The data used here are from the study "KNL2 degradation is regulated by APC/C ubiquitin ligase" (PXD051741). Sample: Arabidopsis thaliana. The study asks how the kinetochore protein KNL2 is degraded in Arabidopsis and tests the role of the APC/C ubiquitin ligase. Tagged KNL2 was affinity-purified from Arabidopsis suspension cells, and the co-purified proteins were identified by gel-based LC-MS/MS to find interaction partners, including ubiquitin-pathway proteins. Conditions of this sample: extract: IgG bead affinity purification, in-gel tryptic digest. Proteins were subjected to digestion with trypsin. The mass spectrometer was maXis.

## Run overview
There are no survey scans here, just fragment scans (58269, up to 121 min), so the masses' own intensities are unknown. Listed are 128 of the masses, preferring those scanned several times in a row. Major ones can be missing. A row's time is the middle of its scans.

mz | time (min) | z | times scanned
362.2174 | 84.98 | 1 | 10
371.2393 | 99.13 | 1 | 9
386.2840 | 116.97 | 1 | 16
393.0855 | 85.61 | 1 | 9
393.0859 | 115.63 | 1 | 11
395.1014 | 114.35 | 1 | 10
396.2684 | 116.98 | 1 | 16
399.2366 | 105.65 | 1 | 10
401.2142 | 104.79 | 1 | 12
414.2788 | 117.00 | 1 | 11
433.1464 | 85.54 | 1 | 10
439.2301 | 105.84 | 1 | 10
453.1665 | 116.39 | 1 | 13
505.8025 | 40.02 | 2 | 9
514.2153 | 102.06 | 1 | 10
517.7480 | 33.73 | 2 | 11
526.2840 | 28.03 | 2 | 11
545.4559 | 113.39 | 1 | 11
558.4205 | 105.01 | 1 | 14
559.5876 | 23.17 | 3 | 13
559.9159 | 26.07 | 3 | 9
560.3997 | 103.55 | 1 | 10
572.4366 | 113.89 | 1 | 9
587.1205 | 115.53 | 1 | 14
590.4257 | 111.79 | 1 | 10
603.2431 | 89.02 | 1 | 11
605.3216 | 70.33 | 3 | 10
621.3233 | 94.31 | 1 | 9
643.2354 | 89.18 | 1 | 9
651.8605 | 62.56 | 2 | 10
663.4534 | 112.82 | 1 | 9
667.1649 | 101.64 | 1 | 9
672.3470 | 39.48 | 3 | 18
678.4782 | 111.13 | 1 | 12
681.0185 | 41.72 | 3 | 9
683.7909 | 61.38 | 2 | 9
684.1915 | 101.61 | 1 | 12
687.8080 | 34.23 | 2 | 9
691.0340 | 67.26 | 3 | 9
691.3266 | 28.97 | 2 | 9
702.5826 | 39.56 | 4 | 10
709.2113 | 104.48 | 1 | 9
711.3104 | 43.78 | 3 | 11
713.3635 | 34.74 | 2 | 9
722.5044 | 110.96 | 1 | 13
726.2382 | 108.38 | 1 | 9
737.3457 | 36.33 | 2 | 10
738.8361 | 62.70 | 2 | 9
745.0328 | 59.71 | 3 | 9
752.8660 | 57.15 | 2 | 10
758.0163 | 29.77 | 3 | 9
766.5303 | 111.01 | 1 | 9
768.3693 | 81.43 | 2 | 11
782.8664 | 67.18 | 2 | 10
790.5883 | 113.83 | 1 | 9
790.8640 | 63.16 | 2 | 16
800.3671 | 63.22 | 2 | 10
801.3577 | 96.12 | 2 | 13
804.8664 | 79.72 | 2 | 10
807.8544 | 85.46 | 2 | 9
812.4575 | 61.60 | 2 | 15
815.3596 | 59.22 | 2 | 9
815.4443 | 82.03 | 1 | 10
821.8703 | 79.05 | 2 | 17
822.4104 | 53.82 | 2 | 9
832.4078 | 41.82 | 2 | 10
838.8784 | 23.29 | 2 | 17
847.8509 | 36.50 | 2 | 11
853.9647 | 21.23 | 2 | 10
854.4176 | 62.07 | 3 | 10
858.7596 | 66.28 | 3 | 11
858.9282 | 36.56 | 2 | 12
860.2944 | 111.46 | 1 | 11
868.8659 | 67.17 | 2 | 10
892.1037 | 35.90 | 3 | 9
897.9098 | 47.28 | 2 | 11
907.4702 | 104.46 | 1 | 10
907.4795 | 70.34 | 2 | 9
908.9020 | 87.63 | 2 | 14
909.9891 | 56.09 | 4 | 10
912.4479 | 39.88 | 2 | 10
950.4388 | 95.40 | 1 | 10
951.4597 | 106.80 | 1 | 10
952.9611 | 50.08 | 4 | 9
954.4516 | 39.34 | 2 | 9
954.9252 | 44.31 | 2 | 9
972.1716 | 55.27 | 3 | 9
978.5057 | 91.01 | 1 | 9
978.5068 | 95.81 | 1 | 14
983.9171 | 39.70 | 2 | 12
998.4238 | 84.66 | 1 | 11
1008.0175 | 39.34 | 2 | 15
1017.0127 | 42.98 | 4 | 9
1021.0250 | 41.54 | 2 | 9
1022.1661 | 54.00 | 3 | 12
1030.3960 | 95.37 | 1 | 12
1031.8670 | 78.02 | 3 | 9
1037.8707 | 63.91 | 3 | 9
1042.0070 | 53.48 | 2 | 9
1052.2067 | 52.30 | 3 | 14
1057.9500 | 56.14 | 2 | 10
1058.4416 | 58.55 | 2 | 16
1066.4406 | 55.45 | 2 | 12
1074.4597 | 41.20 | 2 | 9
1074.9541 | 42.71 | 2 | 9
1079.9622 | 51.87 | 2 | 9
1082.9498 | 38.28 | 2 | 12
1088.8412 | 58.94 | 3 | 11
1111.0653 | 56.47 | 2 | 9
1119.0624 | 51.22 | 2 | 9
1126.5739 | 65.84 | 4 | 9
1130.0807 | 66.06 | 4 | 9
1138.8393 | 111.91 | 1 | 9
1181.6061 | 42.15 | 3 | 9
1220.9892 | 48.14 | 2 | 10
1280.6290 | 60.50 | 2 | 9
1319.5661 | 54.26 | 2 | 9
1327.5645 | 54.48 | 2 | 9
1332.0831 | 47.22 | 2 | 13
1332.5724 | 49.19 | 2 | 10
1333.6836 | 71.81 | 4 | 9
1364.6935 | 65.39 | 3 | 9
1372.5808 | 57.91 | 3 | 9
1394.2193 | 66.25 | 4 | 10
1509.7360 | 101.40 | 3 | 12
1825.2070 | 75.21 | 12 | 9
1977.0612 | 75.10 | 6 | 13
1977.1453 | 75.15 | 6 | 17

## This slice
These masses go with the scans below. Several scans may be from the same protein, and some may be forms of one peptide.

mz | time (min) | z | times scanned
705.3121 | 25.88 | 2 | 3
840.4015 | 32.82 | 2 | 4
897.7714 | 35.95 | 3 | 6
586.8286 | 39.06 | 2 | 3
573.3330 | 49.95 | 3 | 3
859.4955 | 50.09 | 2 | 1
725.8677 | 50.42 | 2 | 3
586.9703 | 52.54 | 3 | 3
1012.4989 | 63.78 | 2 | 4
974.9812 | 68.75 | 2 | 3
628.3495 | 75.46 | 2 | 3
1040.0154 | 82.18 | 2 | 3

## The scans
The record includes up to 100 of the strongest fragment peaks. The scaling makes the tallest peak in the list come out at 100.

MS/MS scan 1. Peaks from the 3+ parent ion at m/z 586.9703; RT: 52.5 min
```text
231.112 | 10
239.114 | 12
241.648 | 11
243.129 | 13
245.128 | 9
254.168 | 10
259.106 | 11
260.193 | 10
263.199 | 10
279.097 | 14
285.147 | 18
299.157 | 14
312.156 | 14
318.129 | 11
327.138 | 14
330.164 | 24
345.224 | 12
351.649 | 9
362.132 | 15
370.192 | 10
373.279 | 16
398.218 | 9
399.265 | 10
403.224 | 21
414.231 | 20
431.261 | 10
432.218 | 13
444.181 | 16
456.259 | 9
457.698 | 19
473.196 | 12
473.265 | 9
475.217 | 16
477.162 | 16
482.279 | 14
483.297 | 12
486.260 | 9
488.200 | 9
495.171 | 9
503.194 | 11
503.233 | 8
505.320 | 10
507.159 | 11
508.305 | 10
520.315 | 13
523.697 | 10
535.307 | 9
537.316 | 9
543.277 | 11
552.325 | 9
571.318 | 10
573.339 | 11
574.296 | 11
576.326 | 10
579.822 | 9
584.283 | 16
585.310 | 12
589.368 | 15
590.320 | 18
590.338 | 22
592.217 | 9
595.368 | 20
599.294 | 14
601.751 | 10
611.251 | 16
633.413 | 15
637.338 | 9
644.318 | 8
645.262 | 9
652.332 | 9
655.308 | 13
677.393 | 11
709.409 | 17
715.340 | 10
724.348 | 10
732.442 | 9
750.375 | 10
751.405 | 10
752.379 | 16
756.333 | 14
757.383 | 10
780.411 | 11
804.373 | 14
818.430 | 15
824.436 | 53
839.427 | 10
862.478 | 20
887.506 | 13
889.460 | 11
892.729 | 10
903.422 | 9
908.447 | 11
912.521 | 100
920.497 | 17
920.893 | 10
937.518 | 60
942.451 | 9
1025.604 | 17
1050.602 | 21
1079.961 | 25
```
Possible sequences:
#1 LTDYDTLLDNIHGLR 0.99
Peak labels:
241.648	y4++
312.156	b3-H2O
330.164	b3
345.224	y3
475.217	b4-H2O
482.279	y4
495.171	int. TDYD
576.326	y10++
595.368	y5
709.409	y6
804.373	b7-H2O
824.436	y7
920.497	y8-NH3
937.518	y8
1050.602	y9

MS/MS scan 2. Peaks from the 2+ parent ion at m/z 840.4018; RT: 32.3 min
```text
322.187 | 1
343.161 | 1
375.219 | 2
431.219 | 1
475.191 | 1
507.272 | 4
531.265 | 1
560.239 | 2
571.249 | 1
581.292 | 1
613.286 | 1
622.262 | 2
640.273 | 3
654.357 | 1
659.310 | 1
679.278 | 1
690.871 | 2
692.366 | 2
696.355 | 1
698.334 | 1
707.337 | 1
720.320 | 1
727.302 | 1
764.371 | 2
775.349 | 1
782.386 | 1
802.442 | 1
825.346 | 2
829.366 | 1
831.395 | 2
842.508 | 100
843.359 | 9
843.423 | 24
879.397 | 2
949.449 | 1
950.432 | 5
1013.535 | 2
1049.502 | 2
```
Possible sequences:
#1 TVASNGTVAN[Deamidated]GGDNVFR 0.90
Peak labels:
322.187	y2
764.371	y7
831.395	p-H2O++
879.397	y8
950.432	y9
1049.502	y10

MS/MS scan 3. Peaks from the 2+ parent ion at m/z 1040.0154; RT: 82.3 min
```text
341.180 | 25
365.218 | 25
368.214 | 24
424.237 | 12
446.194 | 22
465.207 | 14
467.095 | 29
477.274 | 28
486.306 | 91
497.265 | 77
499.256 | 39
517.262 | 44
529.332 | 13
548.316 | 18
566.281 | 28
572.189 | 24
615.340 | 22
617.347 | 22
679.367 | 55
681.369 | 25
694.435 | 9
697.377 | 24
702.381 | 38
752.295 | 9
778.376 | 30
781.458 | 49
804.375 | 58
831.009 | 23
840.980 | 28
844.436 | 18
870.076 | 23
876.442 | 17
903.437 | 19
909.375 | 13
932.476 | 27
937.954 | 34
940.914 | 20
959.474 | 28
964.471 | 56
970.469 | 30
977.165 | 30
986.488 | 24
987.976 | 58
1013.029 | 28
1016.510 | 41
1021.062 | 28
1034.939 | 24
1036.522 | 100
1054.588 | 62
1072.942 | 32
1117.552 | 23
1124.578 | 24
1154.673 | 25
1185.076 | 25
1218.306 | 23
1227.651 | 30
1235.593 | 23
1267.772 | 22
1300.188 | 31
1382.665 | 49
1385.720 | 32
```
Possible sequences:
#1 [Delta:H(2)C(2)]-VEIESLFDGVDFSEPLTR 0.85
Peak labels:
368.214	b3
486.306	y4
497.265	b4
566.281	b5-H2O
615.340	y5
679.367	b6-H2O
697.377	b6
702.381	y6
844.436	b7
959.474	b8
964.471	y8
1016.510	b9
1235.593	y11
1382.665	y12

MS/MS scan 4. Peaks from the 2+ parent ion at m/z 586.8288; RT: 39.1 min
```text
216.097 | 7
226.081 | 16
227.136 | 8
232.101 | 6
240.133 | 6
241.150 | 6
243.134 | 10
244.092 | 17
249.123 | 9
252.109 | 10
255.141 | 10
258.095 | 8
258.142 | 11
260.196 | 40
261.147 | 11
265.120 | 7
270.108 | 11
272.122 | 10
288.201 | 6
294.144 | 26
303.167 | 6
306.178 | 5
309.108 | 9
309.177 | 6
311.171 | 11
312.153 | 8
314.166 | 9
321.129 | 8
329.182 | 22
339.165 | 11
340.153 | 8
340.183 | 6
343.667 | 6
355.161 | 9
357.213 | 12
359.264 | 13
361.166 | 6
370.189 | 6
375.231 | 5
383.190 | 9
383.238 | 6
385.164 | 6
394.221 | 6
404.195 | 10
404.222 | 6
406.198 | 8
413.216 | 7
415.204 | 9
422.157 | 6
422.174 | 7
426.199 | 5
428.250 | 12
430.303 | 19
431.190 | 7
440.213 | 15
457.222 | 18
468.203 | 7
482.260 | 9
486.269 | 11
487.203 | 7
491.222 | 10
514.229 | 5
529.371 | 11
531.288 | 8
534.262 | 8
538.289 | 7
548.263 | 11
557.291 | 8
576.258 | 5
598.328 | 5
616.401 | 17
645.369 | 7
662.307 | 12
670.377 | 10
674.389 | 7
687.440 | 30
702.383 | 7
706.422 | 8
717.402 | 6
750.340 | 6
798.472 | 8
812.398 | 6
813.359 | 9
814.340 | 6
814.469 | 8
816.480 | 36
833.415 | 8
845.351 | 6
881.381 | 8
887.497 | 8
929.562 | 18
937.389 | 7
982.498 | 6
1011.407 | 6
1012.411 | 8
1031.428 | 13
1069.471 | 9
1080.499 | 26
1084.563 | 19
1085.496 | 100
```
Possible sequences:
#1 ENLEASVAVLK 0.99
Peak labels:
216.097	a2
226.081	b2-H2O
240.133	int. ASV-H2O
244.092	b2
258.142	int. ASV
260.196	y2
329.182	a3
339.165	b3-H2O
340.153	b3-NH3
357.213	int. SVAV
359.264	y3
430.303	y4
468.203	b4-H2O
529.371	y5
616.401	y6
687.440	y7
798.472	y8-H2O
816.480	y8
929.562	y9

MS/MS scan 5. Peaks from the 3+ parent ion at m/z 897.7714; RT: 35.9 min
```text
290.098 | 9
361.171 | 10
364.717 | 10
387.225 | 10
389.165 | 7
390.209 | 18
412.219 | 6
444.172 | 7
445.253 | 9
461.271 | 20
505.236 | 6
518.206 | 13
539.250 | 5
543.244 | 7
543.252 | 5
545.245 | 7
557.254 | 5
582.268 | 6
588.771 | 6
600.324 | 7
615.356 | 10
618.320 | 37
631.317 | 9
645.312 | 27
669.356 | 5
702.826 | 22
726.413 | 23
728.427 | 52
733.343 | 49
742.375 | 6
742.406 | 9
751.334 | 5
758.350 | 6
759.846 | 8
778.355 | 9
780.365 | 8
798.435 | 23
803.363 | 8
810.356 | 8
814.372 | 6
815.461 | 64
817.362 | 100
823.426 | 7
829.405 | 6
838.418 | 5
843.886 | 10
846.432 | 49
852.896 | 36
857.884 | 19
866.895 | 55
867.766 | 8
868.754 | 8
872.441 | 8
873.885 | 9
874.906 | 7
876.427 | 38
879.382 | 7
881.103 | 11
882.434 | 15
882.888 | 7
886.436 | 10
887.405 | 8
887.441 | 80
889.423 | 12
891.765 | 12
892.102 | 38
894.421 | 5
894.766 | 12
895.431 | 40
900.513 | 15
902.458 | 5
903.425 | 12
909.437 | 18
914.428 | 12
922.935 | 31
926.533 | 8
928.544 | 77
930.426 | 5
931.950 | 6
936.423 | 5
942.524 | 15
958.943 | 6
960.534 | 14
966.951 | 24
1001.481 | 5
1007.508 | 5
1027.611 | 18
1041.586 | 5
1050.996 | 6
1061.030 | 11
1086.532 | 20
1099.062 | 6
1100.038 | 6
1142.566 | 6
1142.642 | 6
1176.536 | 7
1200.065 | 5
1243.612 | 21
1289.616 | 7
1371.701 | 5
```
Possible sequences: no reliable match

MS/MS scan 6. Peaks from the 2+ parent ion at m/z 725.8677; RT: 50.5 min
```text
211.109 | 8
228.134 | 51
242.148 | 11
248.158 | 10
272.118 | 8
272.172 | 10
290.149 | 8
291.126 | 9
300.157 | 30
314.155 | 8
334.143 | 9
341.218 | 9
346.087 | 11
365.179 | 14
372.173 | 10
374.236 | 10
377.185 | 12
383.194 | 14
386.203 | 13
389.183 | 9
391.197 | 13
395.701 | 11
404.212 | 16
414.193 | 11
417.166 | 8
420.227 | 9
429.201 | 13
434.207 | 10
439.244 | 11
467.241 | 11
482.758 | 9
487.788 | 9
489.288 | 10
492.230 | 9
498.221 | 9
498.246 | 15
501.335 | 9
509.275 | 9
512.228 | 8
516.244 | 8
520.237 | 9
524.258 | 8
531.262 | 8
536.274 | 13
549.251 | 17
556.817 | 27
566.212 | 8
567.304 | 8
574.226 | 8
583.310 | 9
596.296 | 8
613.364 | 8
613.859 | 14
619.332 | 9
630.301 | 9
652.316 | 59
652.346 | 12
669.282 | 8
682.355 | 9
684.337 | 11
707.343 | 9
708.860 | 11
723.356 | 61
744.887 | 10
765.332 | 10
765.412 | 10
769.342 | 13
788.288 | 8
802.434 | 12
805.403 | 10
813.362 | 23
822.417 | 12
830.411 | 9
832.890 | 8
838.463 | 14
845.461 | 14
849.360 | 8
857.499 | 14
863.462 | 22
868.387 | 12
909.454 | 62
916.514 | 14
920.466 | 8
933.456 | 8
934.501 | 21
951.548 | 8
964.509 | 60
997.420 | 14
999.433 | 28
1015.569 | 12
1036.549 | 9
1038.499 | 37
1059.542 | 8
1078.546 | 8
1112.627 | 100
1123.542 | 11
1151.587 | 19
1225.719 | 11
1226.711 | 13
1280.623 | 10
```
Possible sequences:
#1 AVELESVAGAYWR 0.99
Peak labels:
228.134	int. VAG
300.157	b3
372.173	int. ELE
524.258	y3
652.316	y5
723.356	y6
805.403	y7-NH3
822.417	y7
909.454	y8
1038.499	y9
1151.587	y10
1280.623	y11

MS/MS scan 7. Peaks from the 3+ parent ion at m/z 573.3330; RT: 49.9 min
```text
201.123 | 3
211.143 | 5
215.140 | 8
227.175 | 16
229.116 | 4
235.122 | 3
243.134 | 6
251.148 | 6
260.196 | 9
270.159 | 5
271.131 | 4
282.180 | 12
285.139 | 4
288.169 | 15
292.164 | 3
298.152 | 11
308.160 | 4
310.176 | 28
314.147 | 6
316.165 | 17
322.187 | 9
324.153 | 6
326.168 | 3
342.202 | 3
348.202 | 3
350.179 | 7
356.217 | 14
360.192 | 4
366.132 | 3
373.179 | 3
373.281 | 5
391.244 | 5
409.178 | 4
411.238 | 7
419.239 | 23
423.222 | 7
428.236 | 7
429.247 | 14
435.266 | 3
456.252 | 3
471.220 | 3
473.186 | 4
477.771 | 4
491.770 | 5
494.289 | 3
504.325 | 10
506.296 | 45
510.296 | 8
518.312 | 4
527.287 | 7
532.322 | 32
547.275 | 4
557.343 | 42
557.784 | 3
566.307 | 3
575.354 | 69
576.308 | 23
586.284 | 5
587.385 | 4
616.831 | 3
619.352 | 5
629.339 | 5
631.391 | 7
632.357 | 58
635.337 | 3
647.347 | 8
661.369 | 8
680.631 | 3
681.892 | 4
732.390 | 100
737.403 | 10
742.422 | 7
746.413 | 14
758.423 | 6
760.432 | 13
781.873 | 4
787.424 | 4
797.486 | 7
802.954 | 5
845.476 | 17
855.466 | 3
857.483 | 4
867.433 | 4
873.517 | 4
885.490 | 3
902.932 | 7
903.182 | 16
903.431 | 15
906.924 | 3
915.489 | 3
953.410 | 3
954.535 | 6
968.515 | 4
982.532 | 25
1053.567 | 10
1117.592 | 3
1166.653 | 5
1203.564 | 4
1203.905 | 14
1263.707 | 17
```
Possible sequences:
#1 LIEVPLAHIPEPVYK 0.99
Peak labels:
227.175	b2
282.180	int. PLA
292.164	y2-H2O
308.160	int. EVP-H2O
310.176	y2
322.187	int. LAH
324.153	int. PEP
326.168	int. EVP
342.202	int. IEV
348.202	int. HIP
356.217	b3
360.192	int. PVY
419.239	int. PLAH
423.222	int. PEPV
491.770	y8++
506.296	y4
527.287	y9++
532.322	int. PLAHI
586.284	int. PEPVY
632.357	y11++
635.337	y5
681.892	y12++
732.390	y6
737.403	y13-H2O++
746.413	y13++
802.954	y14++
845.476	y7
873.517	b8
982.532	y8
1053.567	y9
1166.653	y10
1263.707	y11

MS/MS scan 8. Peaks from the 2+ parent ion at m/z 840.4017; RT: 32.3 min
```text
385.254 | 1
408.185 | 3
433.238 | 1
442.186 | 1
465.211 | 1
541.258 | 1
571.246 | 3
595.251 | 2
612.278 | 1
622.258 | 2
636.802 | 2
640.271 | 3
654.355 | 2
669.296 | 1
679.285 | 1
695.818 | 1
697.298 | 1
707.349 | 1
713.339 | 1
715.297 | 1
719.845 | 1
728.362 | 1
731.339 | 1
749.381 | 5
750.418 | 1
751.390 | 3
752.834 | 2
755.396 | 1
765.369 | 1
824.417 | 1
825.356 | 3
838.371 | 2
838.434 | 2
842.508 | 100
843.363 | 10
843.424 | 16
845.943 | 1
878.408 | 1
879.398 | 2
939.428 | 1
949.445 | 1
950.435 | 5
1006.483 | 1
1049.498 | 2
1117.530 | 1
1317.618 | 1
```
Same precursor as scan 2 and at about the same time. The peaks in common include that scan's y8, y9 and y10.
Possible sequences:
#1 TVASNGTVAN[Deamidated]GGDNVFR 0.70
Peak labels:
695.818	y14-H2O++
707.349	y6
713.339	b8-NH3
731.339	y15-H2O++
879.398	y8
950.435	y9
1049.498	y10

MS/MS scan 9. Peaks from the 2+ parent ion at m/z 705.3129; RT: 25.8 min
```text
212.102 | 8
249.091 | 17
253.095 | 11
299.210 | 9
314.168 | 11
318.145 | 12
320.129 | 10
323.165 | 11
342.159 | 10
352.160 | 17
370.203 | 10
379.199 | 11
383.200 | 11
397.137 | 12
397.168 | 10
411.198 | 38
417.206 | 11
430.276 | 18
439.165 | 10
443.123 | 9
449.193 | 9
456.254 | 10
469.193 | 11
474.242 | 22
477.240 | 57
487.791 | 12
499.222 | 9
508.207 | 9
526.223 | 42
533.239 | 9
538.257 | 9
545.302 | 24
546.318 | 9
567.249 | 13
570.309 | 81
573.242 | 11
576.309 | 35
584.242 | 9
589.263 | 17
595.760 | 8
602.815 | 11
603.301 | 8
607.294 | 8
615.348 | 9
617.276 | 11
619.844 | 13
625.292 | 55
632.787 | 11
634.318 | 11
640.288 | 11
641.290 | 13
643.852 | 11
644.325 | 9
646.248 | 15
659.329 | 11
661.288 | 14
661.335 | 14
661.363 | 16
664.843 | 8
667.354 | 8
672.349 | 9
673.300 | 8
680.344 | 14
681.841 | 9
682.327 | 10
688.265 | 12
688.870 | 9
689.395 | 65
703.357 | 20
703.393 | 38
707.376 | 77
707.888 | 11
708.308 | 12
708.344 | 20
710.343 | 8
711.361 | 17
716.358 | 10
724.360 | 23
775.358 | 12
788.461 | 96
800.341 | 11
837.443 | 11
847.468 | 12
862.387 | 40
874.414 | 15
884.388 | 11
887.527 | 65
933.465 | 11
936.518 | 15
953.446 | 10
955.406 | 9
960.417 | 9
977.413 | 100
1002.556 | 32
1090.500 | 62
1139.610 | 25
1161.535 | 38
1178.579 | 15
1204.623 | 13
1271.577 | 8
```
Possible sequences:
#1 M[Oxidation]TAIDSDDDGVVR 0.99
Peak labels:
249.091	b2
320.129	b3
430.276	y4
545.302	y5
775.358	y7
862.387	y8
977.413	y9
1090.500	y10
1161.535	y11

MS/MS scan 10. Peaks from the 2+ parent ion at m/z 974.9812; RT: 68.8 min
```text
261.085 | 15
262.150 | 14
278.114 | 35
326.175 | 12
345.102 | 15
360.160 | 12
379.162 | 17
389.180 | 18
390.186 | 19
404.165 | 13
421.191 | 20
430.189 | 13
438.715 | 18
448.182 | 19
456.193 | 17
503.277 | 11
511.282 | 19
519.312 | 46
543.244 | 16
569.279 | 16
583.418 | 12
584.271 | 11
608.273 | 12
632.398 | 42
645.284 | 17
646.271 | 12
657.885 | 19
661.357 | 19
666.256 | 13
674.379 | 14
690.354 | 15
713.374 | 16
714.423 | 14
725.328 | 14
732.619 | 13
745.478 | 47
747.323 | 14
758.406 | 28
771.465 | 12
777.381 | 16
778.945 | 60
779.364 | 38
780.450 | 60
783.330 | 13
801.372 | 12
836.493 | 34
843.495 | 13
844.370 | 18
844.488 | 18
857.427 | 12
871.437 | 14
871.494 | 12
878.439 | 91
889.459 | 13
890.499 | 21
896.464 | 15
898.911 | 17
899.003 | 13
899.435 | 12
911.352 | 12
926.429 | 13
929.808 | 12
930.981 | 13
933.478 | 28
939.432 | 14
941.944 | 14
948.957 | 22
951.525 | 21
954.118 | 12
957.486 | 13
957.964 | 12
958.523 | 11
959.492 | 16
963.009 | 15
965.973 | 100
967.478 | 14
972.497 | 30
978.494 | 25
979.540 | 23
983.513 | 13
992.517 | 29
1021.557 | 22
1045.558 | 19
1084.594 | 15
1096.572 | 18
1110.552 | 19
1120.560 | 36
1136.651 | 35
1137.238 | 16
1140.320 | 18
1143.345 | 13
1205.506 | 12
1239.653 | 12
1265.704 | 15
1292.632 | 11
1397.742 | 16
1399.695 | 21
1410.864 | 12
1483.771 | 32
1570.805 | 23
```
Possible sequences:
#1 YNTSSMEDLYLLASTLK 0.99
Peak labels:
261.085	b2-NH3
278.114	b2
379.162	b3
448.182	b4-H2O
519.312	y5
632.398	y6
666.256	b6-H2O
690.354	y12-NH3++
745.478	y7
965.973	p-H2O++
1136.651	y10
1265.704	y11
1483.771	y13
1570.805	y14

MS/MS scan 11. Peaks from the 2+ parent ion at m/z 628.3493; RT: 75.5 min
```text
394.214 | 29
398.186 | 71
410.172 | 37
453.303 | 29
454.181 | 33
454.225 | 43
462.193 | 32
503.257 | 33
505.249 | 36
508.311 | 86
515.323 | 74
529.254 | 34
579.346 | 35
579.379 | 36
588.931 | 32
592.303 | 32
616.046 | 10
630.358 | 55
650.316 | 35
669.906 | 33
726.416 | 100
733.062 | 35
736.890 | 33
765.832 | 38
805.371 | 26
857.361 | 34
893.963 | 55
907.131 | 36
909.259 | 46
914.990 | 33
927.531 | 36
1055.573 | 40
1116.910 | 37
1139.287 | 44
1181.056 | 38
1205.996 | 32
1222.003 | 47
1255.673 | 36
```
Possible sequences:
#1 SLESLFATLFK 0.90
Peak labels:
508.311	y4
579.346	y5
726.416	y6
1055.573	y9

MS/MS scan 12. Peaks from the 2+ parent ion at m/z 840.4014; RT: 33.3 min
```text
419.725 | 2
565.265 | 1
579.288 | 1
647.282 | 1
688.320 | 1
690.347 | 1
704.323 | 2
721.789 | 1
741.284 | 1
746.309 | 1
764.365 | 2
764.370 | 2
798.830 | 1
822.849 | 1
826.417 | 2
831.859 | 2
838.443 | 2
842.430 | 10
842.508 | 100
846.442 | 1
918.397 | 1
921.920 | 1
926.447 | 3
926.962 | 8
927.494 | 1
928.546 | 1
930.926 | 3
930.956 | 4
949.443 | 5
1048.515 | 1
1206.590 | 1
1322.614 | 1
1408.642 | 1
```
Possible sequences:
#1 TVASN[Deamidated]GTVANGGDNVFR 0.85
Peak labels:
764.370	y7
949.443	y9
1048.515	y10
1206.590	y12
1408.642	y14

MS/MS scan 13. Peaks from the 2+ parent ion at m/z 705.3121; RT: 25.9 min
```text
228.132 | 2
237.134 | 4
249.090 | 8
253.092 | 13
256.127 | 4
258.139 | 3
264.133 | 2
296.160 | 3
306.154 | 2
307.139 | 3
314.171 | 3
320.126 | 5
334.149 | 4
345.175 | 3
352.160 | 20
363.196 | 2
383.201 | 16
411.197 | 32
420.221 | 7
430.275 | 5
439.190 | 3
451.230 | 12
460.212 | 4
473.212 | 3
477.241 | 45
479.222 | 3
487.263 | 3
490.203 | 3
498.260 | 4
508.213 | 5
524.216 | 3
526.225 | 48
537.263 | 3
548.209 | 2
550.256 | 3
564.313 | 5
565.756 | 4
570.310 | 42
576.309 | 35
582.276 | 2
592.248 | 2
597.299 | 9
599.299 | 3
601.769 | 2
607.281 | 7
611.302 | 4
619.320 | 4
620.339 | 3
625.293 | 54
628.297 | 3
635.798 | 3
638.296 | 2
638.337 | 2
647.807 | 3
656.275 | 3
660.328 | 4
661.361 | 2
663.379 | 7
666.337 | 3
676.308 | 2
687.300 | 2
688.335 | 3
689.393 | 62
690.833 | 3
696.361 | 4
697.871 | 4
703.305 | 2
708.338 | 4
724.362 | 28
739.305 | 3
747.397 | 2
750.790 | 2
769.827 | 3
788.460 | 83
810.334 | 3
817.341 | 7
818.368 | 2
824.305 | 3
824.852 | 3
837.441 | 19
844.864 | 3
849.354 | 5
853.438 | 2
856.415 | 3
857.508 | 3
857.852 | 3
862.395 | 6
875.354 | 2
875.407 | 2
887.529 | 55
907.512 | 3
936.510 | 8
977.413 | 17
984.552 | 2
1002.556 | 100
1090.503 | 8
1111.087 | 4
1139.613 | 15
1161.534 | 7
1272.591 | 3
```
Same precursor as scan 9 and at about the same time. The peaks in common include that scan's b2, b3, y4, y8, y9, y10 and y11.
Possible sequences:
#1 M[Oxidation]TAIDSDDDGVVR 0.90
Peak labels:
249.090	b2
256.127	b3-CH4SO
320.126	b3
430.275	y4
660.328	y6
862.395	y8
977.413	y9
1090.503	y10
1161.534	y11

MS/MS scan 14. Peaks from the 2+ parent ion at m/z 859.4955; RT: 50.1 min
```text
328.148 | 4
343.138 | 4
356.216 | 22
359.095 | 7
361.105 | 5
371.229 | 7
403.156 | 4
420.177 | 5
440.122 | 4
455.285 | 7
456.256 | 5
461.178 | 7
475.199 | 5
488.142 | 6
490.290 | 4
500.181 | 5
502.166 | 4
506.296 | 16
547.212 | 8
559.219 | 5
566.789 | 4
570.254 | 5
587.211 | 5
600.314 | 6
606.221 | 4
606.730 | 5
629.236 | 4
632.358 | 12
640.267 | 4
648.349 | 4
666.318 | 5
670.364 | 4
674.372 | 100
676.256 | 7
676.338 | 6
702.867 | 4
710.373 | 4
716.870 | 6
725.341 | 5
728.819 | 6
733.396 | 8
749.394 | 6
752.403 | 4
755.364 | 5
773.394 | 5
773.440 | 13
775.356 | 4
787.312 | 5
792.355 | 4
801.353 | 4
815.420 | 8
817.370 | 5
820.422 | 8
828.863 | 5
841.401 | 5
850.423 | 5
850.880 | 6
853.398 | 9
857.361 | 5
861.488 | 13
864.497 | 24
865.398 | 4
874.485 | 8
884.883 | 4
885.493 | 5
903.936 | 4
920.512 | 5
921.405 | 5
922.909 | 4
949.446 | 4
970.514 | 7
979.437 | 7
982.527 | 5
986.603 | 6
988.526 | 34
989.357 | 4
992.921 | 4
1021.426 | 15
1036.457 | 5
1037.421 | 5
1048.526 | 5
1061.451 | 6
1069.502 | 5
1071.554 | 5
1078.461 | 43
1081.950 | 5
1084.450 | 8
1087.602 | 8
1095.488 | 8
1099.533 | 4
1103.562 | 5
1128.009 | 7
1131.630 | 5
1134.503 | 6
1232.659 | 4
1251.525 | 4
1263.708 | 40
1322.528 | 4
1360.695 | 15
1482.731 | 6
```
Same neutral mass as scan 7, at another charge and at about the same time. Shared peaks include that scan's b3, y4, y8, y11 and y11++.
Possible sequences:
#1 LIEVPLAHIPEPVYK 0.90
Peak labels:
356.216	b3
455.285	b4
506.296	y4
632.358	y11++
982.527	y8
986.603	b9
1263.708	y11

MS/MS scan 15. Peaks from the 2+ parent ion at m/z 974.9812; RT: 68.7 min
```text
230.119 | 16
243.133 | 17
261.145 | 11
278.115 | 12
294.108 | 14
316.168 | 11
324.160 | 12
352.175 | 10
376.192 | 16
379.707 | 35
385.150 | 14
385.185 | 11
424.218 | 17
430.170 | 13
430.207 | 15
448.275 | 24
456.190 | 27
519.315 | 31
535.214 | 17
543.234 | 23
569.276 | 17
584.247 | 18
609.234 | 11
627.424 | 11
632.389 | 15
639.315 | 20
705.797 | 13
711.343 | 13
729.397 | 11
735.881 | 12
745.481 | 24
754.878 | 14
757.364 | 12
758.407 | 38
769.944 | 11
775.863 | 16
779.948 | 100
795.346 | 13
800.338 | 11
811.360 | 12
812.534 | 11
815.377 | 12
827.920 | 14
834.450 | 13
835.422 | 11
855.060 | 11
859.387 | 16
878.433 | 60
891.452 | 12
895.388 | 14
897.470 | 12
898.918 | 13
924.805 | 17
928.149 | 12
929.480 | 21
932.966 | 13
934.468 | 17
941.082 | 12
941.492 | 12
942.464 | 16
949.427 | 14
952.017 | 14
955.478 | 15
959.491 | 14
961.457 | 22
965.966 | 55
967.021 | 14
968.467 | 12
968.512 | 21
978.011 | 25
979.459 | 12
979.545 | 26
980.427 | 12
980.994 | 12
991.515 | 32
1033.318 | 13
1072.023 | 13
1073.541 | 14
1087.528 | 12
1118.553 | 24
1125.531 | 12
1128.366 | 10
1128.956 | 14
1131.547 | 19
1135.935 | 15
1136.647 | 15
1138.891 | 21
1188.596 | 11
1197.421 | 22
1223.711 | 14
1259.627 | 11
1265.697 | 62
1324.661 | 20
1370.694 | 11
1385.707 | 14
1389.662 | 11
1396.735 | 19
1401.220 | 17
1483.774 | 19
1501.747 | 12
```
Same precursor as scan 10 and at about the same time. The peaks in common include that scan's b2, y5, y6, y7, y10, y11 and y13.
Possible sequences:
#1 YNTSSMEDLYLLASTLK 0.99
Peak labels:
278.115	b2
448.275	y4
519.315	y5
535.214	b5-H2O
632.389	y6
745.481	y7
827.920	y15-NH3++
965.966	p-H2O++
1136.647	y10
1265.697	y11
1396.735	y12
1483.774	y13

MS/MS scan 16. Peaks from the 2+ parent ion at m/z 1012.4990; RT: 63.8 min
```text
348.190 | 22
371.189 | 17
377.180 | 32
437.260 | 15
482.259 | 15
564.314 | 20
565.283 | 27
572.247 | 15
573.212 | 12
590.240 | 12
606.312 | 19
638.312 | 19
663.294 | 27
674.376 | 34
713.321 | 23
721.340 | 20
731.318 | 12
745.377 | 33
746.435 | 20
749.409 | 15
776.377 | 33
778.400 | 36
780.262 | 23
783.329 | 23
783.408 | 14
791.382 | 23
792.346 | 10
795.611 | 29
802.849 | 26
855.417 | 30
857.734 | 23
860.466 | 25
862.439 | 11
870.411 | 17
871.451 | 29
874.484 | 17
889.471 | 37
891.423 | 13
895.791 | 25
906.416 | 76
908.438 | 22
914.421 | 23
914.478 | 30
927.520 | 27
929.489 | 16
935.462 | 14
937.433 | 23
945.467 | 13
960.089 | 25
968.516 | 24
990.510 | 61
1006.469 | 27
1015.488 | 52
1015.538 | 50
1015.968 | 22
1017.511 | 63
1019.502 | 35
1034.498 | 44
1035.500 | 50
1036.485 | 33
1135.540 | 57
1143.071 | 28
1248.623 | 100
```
Possible sequences:
#1 YEELAGLLTPFGEDGVSAR 0.90
Peak labels:
371.189	int. ELAG
663.294	b6
745.377	y15++
776.377	b7
871.451	b8-H2O
889.471	b8
937.433	y9
990.510	b9
1034.498	y10
1035.500	y10 13C
1135.540	y11
1248.623	y12

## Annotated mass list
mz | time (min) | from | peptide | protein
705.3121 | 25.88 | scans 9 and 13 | M[Oxidation]TAIDSDDDGVVR | F15H11.2
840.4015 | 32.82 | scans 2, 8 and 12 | TVASNGTVAN[Deamidated]GGDNVFR | F15H11.2
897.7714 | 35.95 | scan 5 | unlabelled | -
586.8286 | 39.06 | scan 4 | ENLEASVAVLK | F15H11.2
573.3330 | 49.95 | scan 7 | LIEVPLAHIPEPVYK | F15H11.2
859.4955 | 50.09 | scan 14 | LIEVPLAHIPEPVYK | F15H11.2
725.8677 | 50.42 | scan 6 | AVELESVAGAYWR | EMB2761
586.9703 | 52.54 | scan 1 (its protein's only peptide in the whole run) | LTDYDTLLDNIHGLR | TTM1 (rests on one peptide)
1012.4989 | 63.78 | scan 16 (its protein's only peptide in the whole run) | YEELAGLLTPFGEDGVSAR | NEK7 (rests on one peptide)
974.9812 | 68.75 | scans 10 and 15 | YNTSSMEDLYLLASTLK | DUF7812 domain-containing protein (A0A178UVU6)
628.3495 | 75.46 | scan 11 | SLESLFATLFK | DUF7812 domain-containing protein (A0A178UVU6)
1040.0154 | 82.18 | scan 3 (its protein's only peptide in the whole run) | [Delta:H(2)C(2)]-VEIESLFDGVDFSEPLTR | BIP1 (or a close relative) (rests on one peptide)

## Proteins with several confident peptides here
- Scans 2, 4, 7, 9, 12, 13 and 14: 4 peptides of At1g70770 (F15H11.2, Q9S791). These scans cover residues 48-64, 82-94, 203-217 and 474-484 of its 610 residues. Scan 8 may belong here too.
- Scans 10, 11 and 15: 2 peptides of DUF7812 domain-containing protein (At4g27510, A0A178UVU6). These scans cover residues 99-109 and 446-462 of its 728 residues.